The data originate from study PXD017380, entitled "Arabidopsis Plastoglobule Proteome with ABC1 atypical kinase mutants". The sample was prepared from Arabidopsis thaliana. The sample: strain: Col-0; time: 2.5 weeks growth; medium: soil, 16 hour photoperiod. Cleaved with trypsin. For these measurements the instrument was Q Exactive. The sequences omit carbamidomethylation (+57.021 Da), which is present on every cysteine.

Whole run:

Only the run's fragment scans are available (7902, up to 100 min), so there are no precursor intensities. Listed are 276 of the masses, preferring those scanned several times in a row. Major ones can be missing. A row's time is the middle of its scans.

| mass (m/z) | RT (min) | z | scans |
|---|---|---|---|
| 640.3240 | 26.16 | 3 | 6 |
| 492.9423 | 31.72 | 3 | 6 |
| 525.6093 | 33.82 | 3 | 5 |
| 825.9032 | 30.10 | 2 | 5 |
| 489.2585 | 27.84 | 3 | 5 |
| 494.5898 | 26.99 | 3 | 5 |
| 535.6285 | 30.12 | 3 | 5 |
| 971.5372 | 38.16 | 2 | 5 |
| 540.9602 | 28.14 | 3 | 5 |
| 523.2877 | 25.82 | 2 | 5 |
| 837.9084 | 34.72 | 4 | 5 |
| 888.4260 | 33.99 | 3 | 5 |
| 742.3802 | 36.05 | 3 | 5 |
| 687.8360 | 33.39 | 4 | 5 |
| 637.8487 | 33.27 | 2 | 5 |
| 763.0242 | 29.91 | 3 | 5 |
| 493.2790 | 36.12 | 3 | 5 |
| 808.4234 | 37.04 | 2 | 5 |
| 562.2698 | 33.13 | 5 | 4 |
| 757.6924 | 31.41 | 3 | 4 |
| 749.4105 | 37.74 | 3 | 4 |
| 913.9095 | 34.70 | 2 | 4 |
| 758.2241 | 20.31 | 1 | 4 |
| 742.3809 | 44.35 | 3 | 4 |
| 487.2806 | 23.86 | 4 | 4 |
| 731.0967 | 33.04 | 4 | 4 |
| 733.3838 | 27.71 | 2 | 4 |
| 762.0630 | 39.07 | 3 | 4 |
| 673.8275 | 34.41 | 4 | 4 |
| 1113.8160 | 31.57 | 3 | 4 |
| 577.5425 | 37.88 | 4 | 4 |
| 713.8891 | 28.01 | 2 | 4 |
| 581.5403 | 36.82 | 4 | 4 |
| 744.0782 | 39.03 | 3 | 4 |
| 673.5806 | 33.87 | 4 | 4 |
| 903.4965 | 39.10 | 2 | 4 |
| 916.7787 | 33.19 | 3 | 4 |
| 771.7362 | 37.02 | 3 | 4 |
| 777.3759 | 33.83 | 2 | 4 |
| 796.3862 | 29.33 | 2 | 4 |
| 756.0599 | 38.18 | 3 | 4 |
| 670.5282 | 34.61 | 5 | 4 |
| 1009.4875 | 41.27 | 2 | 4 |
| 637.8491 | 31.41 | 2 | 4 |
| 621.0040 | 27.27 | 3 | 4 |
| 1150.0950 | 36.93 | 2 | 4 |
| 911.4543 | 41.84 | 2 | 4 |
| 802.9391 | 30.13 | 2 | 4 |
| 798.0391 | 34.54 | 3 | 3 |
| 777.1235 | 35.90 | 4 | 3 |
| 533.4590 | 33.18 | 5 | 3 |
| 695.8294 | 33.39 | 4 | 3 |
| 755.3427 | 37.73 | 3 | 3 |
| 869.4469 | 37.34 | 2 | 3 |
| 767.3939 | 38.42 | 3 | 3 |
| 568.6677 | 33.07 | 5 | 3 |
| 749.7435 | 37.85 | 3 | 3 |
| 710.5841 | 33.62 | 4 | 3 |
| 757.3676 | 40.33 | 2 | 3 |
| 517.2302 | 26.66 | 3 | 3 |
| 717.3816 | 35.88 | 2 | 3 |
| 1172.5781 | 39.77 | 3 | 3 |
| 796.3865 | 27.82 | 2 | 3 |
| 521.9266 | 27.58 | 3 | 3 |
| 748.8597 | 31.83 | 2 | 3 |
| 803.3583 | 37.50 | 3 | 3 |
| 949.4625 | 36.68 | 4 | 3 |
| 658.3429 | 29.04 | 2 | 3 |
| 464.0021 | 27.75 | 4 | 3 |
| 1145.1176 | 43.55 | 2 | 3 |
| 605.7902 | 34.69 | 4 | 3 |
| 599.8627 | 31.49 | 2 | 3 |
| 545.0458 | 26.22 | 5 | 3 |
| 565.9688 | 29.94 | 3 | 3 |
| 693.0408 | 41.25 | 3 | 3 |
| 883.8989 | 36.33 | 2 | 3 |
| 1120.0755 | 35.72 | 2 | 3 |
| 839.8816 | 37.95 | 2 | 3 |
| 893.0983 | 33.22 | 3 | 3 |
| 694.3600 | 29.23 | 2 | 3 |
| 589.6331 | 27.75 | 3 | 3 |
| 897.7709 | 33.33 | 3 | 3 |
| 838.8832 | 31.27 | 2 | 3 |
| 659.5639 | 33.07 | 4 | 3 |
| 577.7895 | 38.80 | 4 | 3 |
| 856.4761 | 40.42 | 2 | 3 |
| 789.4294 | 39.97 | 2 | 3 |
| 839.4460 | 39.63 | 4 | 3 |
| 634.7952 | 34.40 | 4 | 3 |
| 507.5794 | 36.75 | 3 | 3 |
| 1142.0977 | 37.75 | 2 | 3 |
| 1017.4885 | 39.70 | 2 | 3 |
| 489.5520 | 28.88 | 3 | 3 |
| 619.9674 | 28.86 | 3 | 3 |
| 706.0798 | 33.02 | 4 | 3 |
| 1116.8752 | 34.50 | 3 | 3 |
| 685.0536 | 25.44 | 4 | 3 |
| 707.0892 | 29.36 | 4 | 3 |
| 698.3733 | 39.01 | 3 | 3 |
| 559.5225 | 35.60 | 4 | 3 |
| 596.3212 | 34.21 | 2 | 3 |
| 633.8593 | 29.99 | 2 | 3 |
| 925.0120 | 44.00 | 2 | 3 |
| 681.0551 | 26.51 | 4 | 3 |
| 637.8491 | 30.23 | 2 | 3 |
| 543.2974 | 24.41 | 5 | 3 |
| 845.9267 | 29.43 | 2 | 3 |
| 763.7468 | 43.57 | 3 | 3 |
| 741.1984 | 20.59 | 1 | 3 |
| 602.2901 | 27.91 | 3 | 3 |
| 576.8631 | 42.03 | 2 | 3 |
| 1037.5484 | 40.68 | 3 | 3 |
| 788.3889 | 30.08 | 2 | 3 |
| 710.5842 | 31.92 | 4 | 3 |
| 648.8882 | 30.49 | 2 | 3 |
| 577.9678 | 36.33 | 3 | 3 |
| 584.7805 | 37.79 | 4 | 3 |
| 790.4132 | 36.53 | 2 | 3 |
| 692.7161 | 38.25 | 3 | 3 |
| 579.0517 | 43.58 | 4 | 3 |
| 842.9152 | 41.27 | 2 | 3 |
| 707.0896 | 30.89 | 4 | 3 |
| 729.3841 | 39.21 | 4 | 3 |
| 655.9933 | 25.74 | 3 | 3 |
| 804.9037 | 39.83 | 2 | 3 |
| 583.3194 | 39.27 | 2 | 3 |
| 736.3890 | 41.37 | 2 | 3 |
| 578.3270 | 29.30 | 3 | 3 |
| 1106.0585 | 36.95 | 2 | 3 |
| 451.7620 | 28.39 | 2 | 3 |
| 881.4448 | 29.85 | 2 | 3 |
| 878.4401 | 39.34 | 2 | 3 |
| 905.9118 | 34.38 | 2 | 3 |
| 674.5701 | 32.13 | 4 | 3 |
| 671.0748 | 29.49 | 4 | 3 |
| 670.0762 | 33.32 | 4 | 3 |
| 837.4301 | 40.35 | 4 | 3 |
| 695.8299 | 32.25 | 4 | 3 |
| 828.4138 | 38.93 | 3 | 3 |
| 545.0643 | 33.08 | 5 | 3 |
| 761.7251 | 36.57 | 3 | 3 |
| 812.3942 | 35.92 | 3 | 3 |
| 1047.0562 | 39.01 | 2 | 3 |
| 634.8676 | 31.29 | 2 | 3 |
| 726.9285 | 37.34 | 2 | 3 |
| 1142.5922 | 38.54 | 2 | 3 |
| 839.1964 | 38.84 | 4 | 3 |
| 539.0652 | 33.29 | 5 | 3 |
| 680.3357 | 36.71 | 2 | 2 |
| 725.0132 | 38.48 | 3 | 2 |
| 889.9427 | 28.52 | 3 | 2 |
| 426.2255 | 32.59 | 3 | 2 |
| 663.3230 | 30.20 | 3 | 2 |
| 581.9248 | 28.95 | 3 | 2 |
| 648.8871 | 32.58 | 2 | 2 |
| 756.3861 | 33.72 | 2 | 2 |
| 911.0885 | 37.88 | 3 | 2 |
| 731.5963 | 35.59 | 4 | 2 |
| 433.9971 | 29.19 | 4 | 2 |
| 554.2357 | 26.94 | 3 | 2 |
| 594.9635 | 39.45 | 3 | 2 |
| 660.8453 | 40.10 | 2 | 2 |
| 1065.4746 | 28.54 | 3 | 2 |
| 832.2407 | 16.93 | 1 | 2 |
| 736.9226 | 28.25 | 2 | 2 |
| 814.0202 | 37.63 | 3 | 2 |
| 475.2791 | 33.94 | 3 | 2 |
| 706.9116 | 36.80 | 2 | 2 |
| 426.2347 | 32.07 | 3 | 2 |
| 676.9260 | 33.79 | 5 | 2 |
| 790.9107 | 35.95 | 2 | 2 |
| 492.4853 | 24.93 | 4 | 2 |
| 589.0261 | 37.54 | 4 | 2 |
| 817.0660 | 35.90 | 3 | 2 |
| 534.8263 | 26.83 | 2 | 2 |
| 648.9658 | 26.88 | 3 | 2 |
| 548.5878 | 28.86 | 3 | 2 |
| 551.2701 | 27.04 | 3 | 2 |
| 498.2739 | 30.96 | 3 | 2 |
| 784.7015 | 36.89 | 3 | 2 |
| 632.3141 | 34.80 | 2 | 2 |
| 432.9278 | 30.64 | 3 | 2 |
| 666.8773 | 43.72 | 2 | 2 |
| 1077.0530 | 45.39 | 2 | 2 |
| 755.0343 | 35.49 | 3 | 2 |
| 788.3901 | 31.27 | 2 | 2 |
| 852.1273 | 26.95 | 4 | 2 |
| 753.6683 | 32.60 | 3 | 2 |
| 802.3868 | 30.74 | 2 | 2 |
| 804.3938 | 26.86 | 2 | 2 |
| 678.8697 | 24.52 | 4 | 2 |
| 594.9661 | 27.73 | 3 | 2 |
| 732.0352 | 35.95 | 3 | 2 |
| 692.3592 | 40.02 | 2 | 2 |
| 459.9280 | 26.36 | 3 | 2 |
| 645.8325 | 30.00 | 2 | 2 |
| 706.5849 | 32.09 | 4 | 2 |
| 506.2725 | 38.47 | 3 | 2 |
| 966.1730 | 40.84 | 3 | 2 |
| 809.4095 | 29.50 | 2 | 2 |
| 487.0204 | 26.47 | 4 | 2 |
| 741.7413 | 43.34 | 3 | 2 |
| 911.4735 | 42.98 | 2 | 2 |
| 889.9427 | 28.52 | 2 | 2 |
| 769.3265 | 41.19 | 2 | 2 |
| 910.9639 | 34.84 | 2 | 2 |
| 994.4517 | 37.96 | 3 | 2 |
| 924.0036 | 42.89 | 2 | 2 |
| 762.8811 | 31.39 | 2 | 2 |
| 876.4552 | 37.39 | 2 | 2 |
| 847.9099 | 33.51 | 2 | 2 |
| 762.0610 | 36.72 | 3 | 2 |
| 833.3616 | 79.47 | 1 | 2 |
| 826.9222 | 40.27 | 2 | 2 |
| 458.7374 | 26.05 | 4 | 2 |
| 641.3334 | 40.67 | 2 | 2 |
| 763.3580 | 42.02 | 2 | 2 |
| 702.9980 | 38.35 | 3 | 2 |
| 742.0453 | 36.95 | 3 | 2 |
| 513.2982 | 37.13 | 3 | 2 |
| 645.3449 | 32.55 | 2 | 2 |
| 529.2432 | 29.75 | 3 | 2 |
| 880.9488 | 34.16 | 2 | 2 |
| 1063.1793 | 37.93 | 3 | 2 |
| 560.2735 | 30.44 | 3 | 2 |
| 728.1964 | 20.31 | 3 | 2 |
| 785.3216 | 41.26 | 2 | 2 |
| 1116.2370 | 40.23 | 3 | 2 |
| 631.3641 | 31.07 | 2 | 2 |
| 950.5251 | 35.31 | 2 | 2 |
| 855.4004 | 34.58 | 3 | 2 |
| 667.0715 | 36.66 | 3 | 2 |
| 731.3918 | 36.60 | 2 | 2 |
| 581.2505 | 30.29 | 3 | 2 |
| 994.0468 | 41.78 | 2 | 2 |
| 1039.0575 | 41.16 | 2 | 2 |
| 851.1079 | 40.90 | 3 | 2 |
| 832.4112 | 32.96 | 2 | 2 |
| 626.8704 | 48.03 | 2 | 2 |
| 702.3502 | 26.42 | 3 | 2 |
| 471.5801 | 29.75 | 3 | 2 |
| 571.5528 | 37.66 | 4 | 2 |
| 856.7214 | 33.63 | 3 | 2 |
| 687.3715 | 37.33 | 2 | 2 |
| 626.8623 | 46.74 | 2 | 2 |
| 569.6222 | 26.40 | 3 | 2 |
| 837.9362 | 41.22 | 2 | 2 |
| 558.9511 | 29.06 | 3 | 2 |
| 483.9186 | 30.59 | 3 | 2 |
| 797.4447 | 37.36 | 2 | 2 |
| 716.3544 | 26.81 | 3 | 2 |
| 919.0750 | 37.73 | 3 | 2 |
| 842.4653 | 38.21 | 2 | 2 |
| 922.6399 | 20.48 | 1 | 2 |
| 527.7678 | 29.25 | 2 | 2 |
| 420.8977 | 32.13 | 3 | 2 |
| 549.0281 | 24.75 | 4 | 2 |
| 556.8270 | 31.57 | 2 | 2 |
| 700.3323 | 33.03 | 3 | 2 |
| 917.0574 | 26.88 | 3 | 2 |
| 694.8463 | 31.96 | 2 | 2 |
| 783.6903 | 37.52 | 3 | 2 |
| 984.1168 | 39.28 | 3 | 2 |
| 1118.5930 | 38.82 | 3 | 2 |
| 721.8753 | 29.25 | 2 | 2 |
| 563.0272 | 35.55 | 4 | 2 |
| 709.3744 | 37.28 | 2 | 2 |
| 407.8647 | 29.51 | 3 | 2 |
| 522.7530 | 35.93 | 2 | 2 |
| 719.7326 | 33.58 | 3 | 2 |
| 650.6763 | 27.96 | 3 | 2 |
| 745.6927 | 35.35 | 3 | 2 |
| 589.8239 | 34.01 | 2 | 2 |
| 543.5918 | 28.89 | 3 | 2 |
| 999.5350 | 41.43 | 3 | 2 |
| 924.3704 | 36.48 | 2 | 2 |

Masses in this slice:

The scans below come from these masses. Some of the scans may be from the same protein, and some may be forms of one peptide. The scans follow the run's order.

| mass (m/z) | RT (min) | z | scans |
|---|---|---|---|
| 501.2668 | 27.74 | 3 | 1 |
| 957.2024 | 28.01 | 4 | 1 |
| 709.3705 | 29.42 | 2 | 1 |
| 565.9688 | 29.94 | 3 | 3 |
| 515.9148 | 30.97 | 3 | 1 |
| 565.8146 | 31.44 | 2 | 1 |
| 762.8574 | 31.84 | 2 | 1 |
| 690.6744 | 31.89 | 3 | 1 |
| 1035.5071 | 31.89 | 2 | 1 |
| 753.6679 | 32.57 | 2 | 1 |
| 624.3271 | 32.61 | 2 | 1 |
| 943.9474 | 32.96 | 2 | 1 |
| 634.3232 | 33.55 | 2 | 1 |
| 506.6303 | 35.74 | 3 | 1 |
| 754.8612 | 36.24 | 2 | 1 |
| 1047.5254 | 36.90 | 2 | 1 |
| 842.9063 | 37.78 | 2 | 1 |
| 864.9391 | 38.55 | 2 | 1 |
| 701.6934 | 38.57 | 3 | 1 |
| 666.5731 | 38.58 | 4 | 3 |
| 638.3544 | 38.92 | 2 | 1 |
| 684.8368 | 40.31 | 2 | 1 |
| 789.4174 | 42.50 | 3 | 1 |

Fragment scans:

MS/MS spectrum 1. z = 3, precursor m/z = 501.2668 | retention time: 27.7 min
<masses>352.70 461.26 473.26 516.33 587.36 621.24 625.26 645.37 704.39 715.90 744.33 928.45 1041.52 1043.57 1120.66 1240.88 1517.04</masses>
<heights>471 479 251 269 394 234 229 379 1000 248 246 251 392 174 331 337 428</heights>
What it could be:
1) KYEHGEIAIWQK, 0.90
Protein: Probable methyltransferase PMT2 (At1g26850, B9DFI7)
Peak labels: 461.26 y3 | 1041.52 b9 | 645.37 y5 | 928.45 b8 | 744.33 b6

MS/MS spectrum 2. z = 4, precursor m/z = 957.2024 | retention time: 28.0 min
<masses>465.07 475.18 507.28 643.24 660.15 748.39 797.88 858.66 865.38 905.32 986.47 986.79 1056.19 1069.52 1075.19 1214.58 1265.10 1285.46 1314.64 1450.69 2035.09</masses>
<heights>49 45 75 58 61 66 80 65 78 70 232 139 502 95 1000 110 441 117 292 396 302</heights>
What it could be:
1) SDSANQGPIGAEAVTNNDDKVEQGSGVATHQGQVETSK, 0.60
Protein: hypothetical protein (AT9943_LOCUS6242, A0A7G2E8P3), if the peptide is right
Peak labels: 1075.19 y32 3+ | 1056.19 y31 3+ | 1265.10 y24 2+ | 1314.64 y25 2+ | 1214.58 y23 2+ | 748.39 y7 | 643.24 b7-NH3 | 475.18 b5

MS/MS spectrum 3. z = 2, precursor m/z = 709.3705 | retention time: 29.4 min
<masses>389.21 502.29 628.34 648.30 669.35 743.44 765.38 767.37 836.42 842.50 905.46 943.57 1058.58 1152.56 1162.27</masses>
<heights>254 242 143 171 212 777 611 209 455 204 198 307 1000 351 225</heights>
What it could be:
1) SNGTDTVLQLNQK, 0.90
Protein: MICOS complex subunit MIC60, mitochondrial (MIC60, Q9ASV5)
Peak labels: 1058.58 y9 | 743.44 y6 | 943.57 y8 | 502.29 y4 | 842.50 y7

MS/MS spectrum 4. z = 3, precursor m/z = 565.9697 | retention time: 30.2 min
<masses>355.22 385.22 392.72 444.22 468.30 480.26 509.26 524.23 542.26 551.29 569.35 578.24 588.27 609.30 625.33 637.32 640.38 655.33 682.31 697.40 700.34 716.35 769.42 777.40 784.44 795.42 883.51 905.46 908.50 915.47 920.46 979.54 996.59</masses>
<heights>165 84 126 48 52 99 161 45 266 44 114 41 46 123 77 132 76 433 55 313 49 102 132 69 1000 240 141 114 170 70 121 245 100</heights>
What it could be:
1) GTPESVELVSGATIHAK, 0.99
Protein: Cytochrome P450 97B3, chloroplastic (CYP97B3, O23365)
Peak labels: 784.44 y8 | 655.33 int PESVEL | 697.40 y7 | 979.54 y10-NH3 | 355.22 y3 | 883.51 y9 | 769.42 y15 2+ | 392.72 y8 2+ | 569.35 y5 | 996.59 y10 | 640.38 y6 | 682.31 b7-H2O | 468.30 y4

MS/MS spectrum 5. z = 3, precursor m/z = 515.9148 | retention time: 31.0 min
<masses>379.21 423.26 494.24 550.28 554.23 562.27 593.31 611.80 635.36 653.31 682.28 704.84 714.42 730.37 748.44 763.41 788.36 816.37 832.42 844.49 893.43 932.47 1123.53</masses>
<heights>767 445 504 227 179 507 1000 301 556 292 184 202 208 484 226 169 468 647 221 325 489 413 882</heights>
What it could be:
1) HWVTEYHVDGFR, 0.99
Protein: Isoamylase 3, chloroplastic (ISA3, Q9M0S5)
Peak labels: 593.31 y5 | 1123.53 y9 | 379.21 y3 | 816.37 b6 | 562.27 y9 2+ | 494.24 y4 | 893.43 y7 | 730.37 y6 | 611.80 y10 2+ | 653.31 b5 | 704.84 y11 2+

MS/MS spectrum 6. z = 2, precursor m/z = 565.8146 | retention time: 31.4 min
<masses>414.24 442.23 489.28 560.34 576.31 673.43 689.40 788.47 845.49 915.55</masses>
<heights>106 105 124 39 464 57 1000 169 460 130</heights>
What it could be:
1) GDLGVLSTAAAR, 0.90
Protein: Uncharacterized protein T8L23.23 (T8L23.23, Q9FVS7)
Peak labels: 689.40 y7 | 576.31 y6 | 845.49 y9 | 788.47 y8 | 489.28 y5 | 414.24 y9-H2O 2+ | 442.23 b5

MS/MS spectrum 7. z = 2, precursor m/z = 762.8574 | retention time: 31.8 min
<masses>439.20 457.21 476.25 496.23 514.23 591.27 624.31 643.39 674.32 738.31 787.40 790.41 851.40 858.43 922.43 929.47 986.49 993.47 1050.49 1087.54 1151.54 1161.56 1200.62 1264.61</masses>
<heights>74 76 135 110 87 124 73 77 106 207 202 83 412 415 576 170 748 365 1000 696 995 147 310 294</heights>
What it could be:
1) EMLTGAALM(+15.99)DEATR, 0.99
Protein: Glucose-6-phosphate isomerase 1, chloroplastic (PGI1, Q8H103)
Peak labels: 1050.49 y10 | 1151.54 y11 | 986.49 y10-CH4SO | 1087.54 y11-CH4SO | 922.43 y8 | 858.43 y8-CH4SO | 851.40 y7 | 993.47 y9 | 1200.62 y12-CH4SO | 738.31 y6 | 787.40 b8 | 929.47 y9-CH4SO | 476.25 y4 | 591.27 y5 | 674.32 b7 | 514.23 b5-H2O | 457.21 b4-H2O

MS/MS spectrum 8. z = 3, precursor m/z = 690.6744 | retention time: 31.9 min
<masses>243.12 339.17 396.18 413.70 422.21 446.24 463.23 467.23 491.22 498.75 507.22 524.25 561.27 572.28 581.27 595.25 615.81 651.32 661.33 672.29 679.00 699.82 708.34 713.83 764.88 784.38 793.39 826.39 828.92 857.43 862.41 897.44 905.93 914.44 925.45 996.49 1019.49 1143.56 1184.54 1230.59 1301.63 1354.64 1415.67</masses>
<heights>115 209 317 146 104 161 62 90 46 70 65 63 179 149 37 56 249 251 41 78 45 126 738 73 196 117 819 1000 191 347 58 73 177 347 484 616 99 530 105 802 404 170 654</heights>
What it could be:
1) EINGAGINASFAVHQDVDGR, 0.99
Protein: Ketol-acid reductoisomerase, chloroplastic (At3g58610, Q05758)
Peak labels: 826.39 y7 | 793.39 y15 2+ | 1230.59 y11 | 708.34 y13 2+ | 1415.67 y13 | 996.49 y9 | 1143.56 y10 | 925.45 y8 | 1301.63 y12 | 914.44 y18 2+ | 857.43 y17 2+ | 651.32 y12 2+ | 615.81 y11 2+ | 339.17 b3-H2O | 764.88 y14 2+ | 828.92 y16 2+ | 561.27 y5 | 905.93 y18-NH3 2+ | 446.24 y4 | 572.28 y10 2+ | 413.70 y7 2+ | 699.82 y13-NH3 2+ | 784.38 y15-H2O 2+ | 467.23 b5-H2O | 672.29 y6-NH3 | 498.75 y9 2+ | 524.25 b6-H2O | 463.23 y8 2+

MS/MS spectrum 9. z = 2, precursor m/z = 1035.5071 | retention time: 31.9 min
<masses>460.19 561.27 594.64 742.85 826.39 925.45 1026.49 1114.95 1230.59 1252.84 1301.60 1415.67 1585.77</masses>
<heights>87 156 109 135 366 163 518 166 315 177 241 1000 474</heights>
Same neutral mass as scan 8, at another charge and at about the same time. Shared peaks include that scan's y5, y7, y8, y11 and y13.
What it could be:
1) EINGAGINASFAVHQDVDGR, 0.90
Protein: Ketol-acid reductoisomerase, chloroplastic (At3g58610, Q05758)
Peak labels: 1415.67 y13 | 1026.49 prec-H2O 2+ | 1585.77 y15 | 826.39 y7 | 1230.59 y11 | 925.45 y8 | 561.27 y5

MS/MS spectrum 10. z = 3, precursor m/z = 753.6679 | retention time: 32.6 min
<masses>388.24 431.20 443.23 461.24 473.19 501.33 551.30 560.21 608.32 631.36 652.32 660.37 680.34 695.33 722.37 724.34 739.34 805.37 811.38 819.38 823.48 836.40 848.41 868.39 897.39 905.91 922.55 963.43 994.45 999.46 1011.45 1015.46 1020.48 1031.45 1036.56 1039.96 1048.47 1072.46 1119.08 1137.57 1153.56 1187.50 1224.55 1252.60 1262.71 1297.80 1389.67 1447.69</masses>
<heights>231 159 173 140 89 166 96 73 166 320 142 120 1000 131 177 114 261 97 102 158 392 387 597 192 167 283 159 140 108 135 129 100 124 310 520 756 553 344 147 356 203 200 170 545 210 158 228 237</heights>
What it could be:
1) YGNNNSYGHDTSLNNFQWK, 0.99
Protein: Isoamylase 3, chloroplastic (ISA3, Q9M0S5)
Peak labels: 1039.96 y18-NH3 2+ | 1048.47 y18 2+ | 1252.60 y10 | 836.40 y6 | 1137.57 y9 | 905.91 y15 2+ | 1389.67 y11 | 722.37 y5 | 897.39 y15-NH3 2+ | 608.32 y4 | 819.38 y6-NH3 | 461.24 y3 | 695.33 y11 2+ | 1011.45 y17-NH3 2+ | 805.37 y13 2+

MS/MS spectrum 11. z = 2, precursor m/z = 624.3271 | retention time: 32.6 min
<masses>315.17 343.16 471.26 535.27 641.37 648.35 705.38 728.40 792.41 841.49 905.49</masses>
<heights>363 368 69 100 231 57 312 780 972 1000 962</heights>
What it could be:
1) DAGVISGLNVM(+15.99)R, 0.90
Protein: Heat shock 70 kDa protein 4 (HSP70-4, Q9LHA8)
Peak labels: 841.49 y8-CH4SO | 792.41 y7 | 905.49 y8 | 343.16 b4 | 315.17 a4 | 705.38 y6 | 641.37 y6-CH4SO | 535.27 y4 | 648.35 y5

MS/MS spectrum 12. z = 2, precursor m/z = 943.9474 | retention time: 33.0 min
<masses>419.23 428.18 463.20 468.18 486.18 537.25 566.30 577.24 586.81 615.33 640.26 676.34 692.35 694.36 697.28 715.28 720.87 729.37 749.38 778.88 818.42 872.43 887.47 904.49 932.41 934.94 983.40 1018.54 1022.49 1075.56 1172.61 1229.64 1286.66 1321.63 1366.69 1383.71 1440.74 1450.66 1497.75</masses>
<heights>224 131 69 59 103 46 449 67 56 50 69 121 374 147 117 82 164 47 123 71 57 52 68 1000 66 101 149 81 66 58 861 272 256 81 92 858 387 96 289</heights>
What it could be:
1) SGGGMGGPGGPGNPLQFGQSK, 0.99
Protein: ATP-dependent zinc metalloprotease FTSH 2, chloroplastic (FTSH2, O80860)
Peak labels: 904.49 y8 | 1172.61 y11 | 1383.71 y14 | 566.30 y5 | 1440.74 y15 | 692.35 y14 2+ | 1497.75 y16 | 1229.64 y12 | 1286.66 y13 | 419.23 y4 | 720.87 y15 2+ | 983.40 b13 | 694.36 y6 | 749.38 y16 2+ | 676.34 y6-H2O | 697.28 b10-H2O | 486.18 b7-H2O | 934.94 prec-H2O 2+ | 1450.66 b17-H2O | 1366.69 y14-NH3 | 715.28 b10 | 1018.54 y9 | 640.26 b9-H2O | 887.47 y8-NH3 | 1075.56 y10 | 586.81 y11 2+ | 615.33 y12 2+

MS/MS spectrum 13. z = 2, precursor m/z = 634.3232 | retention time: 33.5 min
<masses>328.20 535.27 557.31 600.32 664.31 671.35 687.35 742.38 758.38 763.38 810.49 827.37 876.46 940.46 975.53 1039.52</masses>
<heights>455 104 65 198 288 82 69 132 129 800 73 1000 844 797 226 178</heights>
What it could be:
1) DLVIYEM(+15.99)NVR, 0.99
Protein: Isoamylase 3, chloroplastic (ISA3, Q9M0S5)
Peak labels: 827.37 y6 | 876.46 y7-CH4SO | 940.46 y7 | 664.31 y5 | 975.53 y8-CH4SO | 600.32 y5-CH4SO | 1039.52 y8 | 535.27 y4

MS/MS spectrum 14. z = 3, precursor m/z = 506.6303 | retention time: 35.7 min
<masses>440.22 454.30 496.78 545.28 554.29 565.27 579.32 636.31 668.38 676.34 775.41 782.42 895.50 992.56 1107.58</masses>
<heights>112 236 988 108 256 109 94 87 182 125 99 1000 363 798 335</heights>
What it could be:
1) LLALDPLNDVHVAK, 0.90
Protein: L-galactono-1,4-lactone dehydrogenase, mitochondrial (GLDH, Q9SU56)
Peak labels: 782.42 y7 | 496.78 y9 2+ | 992.56 y9 | 895.50 y8 | 1107.58 y10 | 554.29 y10 2+ | 668.38 y6 | 676.34 int PLNDVH

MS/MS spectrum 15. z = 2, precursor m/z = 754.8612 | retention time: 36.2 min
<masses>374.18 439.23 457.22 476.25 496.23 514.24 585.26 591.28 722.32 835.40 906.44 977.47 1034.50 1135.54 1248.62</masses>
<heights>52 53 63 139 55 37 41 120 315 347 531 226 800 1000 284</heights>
Relative to scan 7, the neutral mass is about 15.99 Da lighter. The peaks in common include that scan's y4 and y5. Moved by the same mass: that scan's y6 to 722.32, y7 to 835.40, y8 to 906.44, y9 to 977.47, y10 to 1034.50.
What it could be:
1) EMLTGAALMDEATR, 0.99
Protein: Glucose-6-phosphate isomerase 1, chloroplastic (PGI1, Q8H103)
Peak labels: 1135.54 y11 | 1034.50 y10 | 906.44 y8 | 835.40 y7 | 722.32 y6 | 1248.62 y12 | 977.47 y9 | 476.25 y4 | 591.28 y5 | 457.22 b4-H2O | 374.18 b3 | 585.26 b6-H2O | 514.24 b5-H2O

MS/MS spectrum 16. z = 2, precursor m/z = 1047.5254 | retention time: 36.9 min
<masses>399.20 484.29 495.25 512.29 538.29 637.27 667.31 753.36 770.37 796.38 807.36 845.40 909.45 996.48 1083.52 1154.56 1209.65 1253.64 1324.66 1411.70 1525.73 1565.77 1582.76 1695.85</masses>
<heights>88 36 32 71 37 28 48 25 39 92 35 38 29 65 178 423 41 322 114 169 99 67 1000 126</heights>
What it could be:
1) VNANIGNSAVASSIEEEVYK, 0.99
Protein: Phosphomethylpyrimidine synthase, chloroplastic (THIC, O82392)
Peak labels: 1582.76 y15 | 1154.56 y10 | 1253.64 y11 | 1083.52 y9 | 1411.70 y13 | 1695.85 y16 | 1324.66 y12 | 1525.73 y14 | 796.38 y6 | 399.20 b4 | 996.48 y8 | 770.37 b8 | 538.29 y4 | 495.25 b5-NH3 | 909.45 y7 | 753.36 b8-NH3

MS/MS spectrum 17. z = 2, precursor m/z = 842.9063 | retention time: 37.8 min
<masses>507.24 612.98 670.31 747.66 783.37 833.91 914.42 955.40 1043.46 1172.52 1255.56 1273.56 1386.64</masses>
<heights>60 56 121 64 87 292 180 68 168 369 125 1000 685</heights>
What it could be:
1) QGIITEEMLYCATR, 0.99
Protein: Phosphomethylpyrimidine synthase, chloroplastic (THIC, O82392)
Peak labels: 1273.56 y10 | 1386.64 y11 | 1172.52 y9 | 833.91 prec-H2O 2+ | 914.42 y7 | 1043.46 y8 | 1255.56 y10-H2O | 670.31 y5 | 783.37 y6 | 507.24 y4

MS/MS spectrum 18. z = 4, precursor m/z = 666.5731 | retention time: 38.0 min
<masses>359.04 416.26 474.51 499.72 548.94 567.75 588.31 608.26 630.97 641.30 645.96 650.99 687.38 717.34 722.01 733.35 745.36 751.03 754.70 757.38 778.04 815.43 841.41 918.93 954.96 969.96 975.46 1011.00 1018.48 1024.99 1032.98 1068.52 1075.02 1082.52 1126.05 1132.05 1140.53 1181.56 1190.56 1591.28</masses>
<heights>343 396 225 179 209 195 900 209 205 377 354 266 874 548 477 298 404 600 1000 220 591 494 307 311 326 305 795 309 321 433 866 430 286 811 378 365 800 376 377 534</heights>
What it could be: none found

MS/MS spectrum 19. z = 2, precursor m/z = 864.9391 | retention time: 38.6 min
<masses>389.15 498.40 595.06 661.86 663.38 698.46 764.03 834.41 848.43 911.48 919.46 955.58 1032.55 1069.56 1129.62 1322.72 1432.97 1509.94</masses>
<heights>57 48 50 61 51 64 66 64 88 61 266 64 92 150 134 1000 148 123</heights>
What it could be:
1) M(+15.99)ASTPGVSATFFNALAK, 0.90
Protein: Bifunctional aspartokinase/homoserine dehydrogenase 1, chloroplastic (AKHSDH1, Q9SA18)
Peak labels: 1322.72 y13 | 1069.56 y10 | 911.48 y8 | 661.86 y13 2+ | 389.15 b4-H2O | 663.38 y6

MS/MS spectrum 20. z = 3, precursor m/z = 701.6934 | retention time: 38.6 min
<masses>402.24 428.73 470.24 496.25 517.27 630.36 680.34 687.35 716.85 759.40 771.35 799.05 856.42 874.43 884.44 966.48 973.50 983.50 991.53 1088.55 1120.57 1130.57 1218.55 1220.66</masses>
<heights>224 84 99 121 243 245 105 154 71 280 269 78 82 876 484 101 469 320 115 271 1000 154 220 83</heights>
What it could be:
1) AKENAPCIVFVDEIDAVGR, 0.99
Protein: ATP-dependent zinc metalloprotease FTSH 2, chloroplastic (FTSH2, O80860) (or a close relative)
Peak labels: 1120.57 y10 | 874.43 y8 | 884.44 b8 | 973.50 y9 | 983.50 b9 | 759.40 y7 | 771.35 b7 | 630.36 y6 | 517.27 y5 | 402.24 y4 | 1130.57 b10 | 496.25 b5-H2O | 966.48 b9-NH3 | 856.42 y8-H2O

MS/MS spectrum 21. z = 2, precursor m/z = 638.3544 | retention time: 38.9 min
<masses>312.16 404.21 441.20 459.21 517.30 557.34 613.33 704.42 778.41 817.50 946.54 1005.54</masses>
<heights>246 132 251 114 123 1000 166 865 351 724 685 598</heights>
What it could be:
1) ESIELFPTLAR, 0.90
Protein: Glycerol-3-phosphate dehydrogenase SDP6, mitochondrial (SDP6, Q9SS48)
Peak labels: 557.34 y5 | 704.42 y6 | 817.50 y7 | 946.54 y8 | 441.20 b4-H2O | 312.16 b3-H2O | 459.21 b4

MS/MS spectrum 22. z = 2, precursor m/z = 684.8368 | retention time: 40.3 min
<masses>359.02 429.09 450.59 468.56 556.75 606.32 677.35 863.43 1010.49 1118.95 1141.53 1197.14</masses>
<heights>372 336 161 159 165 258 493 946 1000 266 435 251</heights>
What it could be:
1) GGIMFWADSIGSK, 0.90
Protein: Peroxisomal fatty acid beta-oxidation multifunctional protein MFP2 (MFP2, Q9ZPI5)
Peak labels: 1010.49 y9 | 863.43 y8 | 677.35 y7 | 1141.53 y10 | 606.32 y6

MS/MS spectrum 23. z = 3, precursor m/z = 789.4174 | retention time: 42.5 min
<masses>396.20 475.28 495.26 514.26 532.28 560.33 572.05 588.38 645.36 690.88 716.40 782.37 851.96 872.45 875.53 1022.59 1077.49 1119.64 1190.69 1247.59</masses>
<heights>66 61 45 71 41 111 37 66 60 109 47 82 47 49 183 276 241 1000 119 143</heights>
What it could be:
1) EGVAGVADTYNVAPFSSILLQSK, 0.90
Protein: Isoamylase 3, chloroplastic (ISA3, Q9M0S5)
Peak labels: 1119.64 y10 | 1022.59 y9 | 1077.49 b11 | 875.53 y8 | 1247.59 b13 | 1190.69 y11 | 560.33 y10 2+ | 782.37 b9-H2O | 588.38 y5 | 475.28 y4 | 645.36 int PFSSIL | 495.26 b6-H2O | 532.28 int PFSSI

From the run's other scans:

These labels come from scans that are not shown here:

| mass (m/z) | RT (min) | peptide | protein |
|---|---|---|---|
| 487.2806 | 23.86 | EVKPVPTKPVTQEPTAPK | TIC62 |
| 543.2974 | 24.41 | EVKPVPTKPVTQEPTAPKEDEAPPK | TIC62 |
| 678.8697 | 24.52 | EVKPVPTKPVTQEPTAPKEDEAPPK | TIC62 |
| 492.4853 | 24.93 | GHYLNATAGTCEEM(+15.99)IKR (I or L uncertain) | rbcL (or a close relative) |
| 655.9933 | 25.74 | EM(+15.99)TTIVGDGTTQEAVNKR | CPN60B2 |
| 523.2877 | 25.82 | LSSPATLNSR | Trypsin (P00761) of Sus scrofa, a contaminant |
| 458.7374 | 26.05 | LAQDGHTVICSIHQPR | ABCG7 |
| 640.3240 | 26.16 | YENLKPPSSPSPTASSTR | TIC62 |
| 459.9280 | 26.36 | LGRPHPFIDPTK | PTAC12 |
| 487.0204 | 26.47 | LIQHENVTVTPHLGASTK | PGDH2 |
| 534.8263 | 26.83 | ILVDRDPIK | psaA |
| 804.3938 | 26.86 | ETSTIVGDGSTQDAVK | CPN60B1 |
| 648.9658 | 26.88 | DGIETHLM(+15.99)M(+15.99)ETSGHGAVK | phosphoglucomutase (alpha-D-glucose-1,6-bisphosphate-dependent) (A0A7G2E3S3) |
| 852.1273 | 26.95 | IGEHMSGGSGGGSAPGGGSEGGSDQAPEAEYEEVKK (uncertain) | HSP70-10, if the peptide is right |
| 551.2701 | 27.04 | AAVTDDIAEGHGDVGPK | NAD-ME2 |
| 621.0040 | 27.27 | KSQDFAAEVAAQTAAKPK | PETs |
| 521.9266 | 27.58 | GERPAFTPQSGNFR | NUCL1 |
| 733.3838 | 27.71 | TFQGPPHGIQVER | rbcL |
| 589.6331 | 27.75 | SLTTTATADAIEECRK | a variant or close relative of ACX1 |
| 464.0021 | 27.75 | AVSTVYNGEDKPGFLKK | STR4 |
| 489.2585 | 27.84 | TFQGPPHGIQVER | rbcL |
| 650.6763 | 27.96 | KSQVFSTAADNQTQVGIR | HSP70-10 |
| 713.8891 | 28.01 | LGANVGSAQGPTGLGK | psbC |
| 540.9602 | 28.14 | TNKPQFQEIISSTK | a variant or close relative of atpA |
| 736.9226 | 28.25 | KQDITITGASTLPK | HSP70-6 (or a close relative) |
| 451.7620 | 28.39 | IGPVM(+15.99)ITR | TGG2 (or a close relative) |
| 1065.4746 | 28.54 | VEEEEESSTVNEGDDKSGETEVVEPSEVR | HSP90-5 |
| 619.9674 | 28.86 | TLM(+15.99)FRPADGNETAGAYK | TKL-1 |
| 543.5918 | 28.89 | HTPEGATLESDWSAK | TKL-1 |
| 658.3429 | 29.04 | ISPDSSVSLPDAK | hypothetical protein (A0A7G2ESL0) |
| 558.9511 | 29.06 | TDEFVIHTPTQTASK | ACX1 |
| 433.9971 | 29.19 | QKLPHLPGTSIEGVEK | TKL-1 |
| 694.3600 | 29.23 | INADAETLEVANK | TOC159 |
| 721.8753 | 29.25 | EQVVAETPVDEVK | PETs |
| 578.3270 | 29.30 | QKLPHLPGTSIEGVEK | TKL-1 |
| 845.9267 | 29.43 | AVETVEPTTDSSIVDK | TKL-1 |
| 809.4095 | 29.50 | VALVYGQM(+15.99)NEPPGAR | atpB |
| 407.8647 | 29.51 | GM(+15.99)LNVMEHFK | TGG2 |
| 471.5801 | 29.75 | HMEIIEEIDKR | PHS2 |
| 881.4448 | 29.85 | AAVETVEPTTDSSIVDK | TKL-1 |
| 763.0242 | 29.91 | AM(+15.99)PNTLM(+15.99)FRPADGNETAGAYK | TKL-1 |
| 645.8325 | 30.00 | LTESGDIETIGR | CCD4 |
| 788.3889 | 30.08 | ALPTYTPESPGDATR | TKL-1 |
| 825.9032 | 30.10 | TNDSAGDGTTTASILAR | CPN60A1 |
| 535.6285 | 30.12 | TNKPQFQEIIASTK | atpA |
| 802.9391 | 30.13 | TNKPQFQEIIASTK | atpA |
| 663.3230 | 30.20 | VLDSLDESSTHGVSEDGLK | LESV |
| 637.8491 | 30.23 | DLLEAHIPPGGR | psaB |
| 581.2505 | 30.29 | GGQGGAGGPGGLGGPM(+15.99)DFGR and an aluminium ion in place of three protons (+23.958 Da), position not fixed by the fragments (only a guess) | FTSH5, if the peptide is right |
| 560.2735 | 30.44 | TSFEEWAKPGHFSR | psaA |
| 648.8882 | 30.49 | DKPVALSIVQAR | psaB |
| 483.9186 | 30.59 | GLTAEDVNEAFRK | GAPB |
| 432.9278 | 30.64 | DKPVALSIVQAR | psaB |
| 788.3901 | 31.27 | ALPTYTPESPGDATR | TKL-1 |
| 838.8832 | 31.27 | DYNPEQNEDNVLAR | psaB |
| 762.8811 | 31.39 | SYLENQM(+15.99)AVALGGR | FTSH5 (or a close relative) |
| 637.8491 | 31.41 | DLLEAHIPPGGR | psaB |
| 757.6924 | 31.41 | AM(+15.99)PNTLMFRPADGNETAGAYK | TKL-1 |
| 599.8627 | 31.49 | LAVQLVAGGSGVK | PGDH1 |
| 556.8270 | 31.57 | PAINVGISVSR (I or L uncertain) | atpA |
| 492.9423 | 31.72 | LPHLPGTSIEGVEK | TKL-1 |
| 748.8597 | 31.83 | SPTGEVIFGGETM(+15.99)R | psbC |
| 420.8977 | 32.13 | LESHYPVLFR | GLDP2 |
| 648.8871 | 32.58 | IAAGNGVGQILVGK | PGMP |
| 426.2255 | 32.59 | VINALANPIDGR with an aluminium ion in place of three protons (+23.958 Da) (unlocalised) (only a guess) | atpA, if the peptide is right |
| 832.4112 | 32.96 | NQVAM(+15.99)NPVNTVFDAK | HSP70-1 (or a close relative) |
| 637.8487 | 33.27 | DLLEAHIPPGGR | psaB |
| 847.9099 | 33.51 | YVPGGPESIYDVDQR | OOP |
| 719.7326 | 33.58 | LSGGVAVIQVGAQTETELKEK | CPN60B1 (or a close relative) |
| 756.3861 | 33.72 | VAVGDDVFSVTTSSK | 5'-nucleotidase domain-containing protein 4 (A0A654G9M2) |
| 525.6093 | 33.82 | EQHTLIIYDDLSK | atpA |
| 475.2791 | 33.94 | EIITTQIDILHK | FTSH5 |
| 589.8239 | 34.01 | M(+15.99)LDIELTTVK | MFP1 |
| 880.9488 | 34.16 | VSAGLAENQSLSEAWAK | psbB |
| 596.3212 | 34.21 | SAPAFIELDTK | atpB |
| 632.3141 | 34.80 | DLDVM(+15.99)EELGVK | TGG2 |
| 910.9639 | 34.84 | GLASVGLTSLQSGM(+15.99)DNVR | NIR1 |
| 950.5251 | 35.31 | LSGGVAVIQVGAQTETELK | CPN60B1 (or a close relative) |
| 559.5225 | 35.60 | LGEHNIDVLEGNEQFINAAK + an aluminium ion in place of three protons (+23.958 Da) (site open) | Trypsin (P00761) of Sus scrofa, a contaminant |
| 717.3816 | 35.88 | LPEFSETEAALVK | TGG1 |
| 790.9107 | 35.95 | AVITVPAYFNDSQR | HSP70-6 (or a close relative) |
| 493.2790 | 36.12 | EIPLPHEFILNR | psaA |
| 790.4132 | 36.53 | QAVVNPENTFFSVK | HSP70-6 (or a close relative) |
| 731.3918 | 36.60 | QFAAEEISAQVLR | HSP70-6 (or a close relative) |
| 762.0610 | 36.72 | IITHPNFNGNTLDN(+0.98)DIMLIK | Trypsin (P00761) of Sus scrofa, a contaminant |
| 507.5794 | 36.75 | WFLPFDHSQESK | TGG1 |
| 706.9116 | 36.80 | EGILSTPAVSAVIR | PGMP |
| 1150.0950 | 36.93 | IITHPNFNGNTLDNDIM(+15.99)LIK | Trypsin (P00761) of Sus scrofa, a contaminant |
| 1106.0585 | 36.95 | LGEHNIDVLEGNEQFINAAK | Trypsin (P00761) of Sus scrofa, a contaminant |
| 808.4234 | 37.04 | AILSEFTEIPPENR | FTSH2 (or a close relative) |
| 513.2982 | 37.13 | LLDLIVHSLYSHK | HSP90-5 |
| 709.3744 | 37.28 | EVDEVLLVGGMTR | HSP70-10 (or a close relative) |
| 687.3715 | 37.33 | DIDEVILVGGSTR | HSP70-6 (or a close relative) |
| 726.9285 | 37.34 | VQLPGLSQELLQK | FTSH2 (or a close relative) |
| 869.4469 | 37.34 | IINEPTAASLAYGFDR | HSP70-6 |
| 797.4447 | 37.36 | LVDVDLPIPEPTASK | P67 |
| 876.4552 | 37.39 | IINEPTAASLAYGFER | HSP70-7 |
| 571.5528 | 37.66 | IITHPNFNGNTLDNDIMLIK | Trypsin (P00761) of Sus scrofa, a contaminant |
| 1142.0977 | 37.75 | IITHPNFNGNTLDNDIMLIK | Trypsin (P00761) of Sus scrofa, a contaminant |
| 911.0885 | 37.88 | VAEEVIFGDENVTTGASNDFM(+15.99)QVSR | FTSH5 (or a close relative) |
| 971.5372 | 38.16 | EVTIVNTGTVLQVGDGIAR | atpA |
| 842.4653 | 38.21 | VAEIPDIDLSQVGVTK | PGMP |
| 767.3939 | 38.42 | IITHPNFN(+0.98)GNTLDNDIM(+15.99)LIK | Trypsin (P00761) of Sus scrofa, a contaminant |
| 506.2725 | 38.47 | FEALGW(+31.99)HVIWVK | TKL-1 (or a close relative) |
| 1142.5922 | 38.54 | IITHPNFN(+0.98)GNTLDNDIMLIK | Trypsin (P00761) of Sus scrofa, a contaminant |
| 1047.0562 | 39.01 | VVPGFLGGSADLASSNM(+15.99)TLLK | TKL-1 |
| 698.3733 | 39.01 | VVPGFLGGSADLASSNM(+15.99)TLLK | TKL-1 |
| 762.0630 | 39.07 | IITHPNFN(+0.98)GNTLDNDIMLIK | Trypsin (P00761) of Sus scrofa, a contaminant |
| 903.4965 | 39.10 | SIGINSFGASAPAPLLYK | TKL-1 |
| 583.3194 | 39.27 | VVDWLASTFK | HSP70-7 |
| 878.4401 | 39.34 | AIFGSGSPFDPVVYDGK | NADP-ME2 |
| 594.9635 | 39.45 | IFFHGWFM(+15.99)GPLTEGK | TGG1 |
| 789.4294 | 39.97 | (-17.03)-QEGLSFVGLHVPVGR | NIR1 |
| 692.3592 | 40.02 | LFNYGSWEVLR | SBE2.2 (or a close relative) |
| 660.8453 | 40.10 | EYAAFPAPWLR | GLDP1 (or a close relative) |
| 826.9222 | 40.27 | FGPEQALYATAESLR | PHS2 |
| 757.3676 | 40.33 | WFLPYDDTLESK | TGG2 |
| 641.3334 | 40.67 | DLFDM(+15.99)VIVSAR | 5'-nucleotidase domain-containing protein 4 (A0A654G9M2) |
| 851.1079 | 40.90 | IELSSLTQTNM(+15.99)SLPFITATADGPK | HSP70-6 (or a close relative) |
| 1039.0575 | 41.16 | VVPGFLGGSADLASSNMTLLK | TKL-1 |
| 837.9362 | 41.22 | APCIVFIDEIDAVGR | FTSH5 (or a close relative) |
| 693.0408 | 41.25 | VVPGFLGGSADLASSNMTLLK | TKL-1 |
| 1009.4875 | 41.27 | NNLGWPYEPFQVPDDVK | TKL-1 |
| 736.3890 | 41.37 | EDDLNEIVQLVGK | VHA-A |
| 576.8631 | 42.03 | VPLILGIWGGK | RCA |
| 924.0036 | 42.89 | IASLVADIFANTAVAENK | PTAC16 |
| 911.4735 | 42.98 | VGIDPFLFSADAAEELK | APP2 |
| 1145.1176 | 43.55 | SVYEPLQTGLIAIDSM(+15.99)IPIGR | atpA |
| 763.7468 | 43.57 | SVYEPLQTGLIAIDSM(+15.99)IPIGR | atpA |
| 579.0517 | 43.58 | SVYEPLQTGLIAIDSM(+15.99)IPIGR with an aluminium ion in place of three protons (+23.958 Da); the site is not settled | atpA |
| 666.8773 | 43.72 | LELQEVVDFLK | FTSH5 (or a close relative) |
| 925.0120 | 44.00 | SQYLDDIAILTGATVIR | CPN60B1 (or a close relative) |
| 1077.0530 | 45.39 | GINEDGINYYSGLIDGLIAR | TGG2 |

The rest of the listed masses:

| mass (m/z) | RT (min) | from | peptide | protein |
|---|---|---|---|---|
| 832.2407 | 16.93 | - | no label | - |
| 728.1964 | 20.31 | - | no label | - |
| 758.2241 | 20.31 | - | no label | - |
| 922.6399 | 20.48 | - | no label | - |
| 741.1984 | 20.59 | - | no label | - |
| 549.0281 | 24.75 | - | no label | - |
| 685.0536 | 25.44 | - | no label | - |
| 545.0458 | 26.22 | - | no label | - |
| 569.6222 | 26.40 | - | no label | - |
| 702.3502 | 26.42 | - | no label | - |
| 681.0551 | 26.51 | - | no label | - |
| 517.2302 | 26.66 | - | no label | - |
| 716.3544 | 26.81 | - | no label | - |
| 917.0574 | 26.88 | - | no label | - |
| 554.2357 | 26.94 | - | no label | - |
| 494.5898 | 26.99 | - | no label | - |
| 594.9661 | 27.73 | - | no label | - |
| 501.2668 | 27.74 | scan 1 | KYEHGEIAIWQK | At1g26850 |
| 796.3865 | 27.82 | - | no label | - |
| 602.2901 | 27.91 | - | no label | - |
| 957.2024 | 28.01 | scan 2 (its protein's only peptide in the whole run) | SDSANQGPIGAEAVTNNDDKVEQGSGVATHQGQVETSK (uncertain) | hypothetical protein (A0A7G2E8P3), if the peptide is right (rests on one peptide) |
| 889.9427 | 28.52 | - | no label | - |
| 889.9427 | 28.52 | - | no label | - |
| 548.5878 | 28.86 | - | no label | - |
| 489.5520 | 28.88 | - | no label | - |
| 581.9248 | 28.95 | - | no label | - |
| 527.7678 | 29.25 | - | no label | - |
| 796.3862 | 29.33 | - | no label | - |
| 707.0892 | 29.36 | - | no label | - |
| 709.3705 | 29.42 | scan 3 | SNGTDTVLQLNQK | MIC60 |
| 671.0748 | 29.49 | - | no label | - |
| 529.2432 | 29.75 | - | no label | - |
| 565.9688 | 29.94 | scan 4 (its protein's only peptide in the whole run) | GTPESVELVSGATIHAK | CYP97B3 (rests on one peptide) |
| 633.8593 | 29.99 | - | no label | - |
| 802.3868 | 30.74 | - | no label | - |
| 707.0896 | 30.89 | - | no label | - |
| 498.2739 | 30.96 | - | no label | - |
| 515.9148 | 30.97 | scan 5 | HWVTEYHVDGFR | ISA3 |
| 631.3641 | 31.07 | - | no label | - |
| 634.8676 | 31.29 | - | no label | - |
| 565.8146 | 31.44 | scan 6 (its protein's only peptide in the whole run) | GDLGVLSTAAAR | T8L23.23 (rests on one peptide) |
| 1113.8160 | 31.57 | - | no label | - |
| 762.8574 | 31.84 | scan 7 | EMLTGAALM(+15.99)DEATR | PGI1 |
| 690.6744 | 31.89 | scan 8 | EINGAGINASFAVHQDVDGR | At3g58610 |
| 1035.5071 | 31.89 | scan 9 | EINGAGINASFAVHQDVDGR | At3g58610 |
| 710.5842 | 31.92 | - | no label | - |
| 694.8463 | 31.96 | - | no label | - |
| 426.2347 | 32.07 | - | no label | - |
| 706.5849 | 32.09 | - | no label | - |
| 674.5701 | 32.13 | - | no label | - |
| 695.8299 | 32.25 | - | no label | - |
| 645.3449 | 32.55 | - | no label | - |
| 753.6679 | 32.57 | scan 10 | YGNNNSYGHDTSLNNFQWK | ISA3 |
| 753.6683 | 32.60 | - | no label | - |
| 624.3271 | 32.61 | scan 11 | DAGVISGLNVM(+15.99)R | HSP70-4 |
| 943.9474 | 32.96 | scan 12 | SGGGMGGPGGPGNPLQFGQSK | FTSH2 |
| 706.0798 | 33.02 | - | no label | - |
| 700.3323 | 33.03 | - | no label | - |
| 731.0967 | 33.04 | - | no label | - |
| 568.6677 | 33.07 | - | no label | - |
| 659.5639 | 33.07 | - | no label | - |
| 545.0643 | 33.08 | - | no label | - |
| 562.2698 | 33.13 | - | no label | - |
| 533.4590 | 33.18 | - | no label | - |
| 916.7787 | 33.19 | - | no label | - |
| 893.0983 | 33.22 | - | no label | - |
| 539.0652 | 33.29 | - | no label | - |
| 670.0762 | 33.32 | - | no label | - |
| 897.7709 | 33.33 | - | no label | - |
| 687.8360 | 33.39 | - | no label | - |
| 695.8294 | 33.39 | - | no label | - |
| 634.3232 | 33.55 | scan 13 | DLVIYEM(+15.99)NVR | ISA3 |
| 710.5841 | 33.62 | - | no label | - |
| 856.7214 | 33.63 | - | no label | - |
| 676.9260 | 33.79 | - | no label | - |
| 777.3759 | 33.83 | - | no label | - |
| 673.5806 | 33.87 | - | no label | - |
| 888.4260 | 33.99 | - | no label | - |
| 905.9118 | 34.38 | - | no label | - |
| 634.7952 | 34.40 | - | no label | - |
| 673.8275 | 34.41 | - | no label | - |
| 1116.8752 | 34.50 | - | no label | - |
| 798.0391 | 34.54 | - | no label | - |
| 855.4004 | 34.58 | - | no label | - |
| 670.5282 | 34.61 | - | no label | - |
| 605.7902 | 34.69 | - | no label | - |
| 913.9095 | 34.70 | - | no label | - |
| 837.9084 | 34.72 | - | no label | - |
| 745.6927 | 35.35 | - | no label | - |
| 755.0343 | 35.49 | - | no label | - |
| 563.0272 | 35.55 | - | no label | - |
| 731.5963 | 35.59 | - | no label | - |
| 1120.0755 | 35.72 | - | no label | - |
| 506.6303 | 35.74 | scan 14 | LLALDPLNDVHVAK | GLDH |
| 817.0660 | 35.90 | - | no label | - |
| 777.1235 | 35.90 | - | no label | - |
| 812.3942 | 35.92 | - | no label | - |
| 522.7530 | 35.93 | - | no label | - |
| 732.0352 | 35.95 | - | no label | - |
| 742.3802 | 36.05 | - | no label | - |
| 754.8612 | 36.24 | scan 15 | EMLTGAALMDEATR | PGI1 |
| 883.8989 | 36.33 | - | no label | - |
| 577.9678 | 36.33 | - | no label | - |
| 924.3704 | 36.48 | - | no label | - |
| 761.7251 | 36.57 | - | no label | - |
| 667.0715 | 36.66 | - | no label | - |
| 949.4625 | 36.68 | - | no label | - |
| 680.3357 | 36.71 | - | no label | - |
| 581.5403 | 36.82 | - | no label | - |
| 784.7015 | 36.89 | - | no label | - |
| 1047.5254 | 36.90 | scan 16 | VNANIGNSAVASSIEEEVYK | THIC |
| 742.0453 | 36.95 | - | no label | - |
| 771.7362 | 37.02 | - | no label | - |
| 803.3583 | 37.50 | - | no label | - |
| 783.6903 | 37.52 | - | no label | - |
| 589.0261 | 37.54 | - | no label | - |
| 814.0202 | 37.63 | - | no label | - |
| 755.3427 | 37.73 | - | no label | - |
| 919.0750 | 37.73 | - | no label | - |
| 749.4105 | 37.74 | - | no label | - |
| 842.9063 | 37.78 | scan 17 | QGIITEEMLYCATR | THIC |
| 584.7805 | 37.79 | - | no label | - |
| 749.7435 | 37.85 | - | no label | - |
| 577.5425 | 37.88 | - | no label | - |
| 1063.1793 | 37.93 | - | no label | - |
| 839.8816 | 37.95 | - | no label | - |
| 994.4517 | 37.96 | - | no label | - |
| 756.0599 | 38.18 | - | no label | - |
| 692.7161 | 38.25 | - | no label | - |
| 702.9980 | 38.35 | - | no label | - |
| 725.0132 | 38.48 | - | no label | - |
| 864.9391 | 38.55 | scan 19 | M(+15.99)ASTPGVSATFFNALAK | AKHSDH1 |
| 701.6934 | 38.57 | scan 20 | AKENAPCIVFVDEIDAVGR | FTSH2 (or a close relative) |
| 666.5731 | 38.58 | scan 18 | no label | - |
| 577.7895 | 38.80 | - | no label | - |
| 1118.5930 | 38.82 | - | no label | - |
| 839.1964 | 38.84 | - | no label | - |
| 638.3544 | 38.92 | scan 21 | ESIELFPTLAR | SDP6 |
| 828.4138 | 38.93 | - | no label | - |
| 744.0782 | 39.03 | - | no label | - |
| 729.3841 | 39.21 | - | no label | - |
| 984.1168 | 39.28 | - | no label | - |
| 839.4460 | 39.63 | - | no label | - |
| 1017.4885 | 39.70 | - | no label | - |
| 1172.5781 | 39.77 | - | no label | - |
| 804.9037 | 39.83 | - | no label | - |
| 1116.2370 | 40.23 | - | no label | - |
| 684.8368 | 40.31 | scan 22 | GGIMFWADSIGSK | MFP2 |
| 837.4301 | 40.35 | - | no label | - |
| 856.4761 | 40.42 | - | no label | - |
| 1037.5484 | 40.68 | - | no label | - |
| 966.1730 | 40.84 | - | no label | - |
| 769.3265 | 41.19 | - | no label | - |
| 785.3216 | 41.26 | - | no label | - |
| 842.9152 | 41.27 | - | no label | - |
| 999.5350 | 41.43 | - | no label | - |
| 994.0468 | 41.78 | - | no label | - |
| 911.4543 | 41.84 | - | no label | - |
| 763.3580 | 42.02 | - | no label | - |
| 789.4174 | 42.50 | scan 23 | EGVAGVADTYNVAPFSSILLQSK | ISA3 |
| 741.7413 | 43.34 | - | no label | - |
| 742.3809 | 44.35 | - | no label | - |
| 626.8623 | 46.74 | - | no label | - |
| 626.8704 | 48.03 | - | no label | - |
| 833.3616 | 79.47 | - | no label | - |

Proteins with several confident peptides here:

- Scans 5, 10, 13 and 23: 4 peptides of Isoamylase 3, chloroplastic (ISA3, Q9M0S5). These scans cover residues 235-244, 415-426, 618-636 and 742-764 of its 764 residues.
- Scans 12 and 20: 2 peptides of ATP-dependent zinc metalloprotease FTSH 2, chloroplastic (FTSH2, O80860). These scans cover residues 193-213 and 315-333 of its 695 residues. 1 of the peptides could also come from a close relative.
- Scans 16 and 17: 2 peptides of Phosphomethylpyrimidine synthase, chloroplastic (THIC, O82392). These scans cover residues 171-184 and 225-244 of its 644 residues.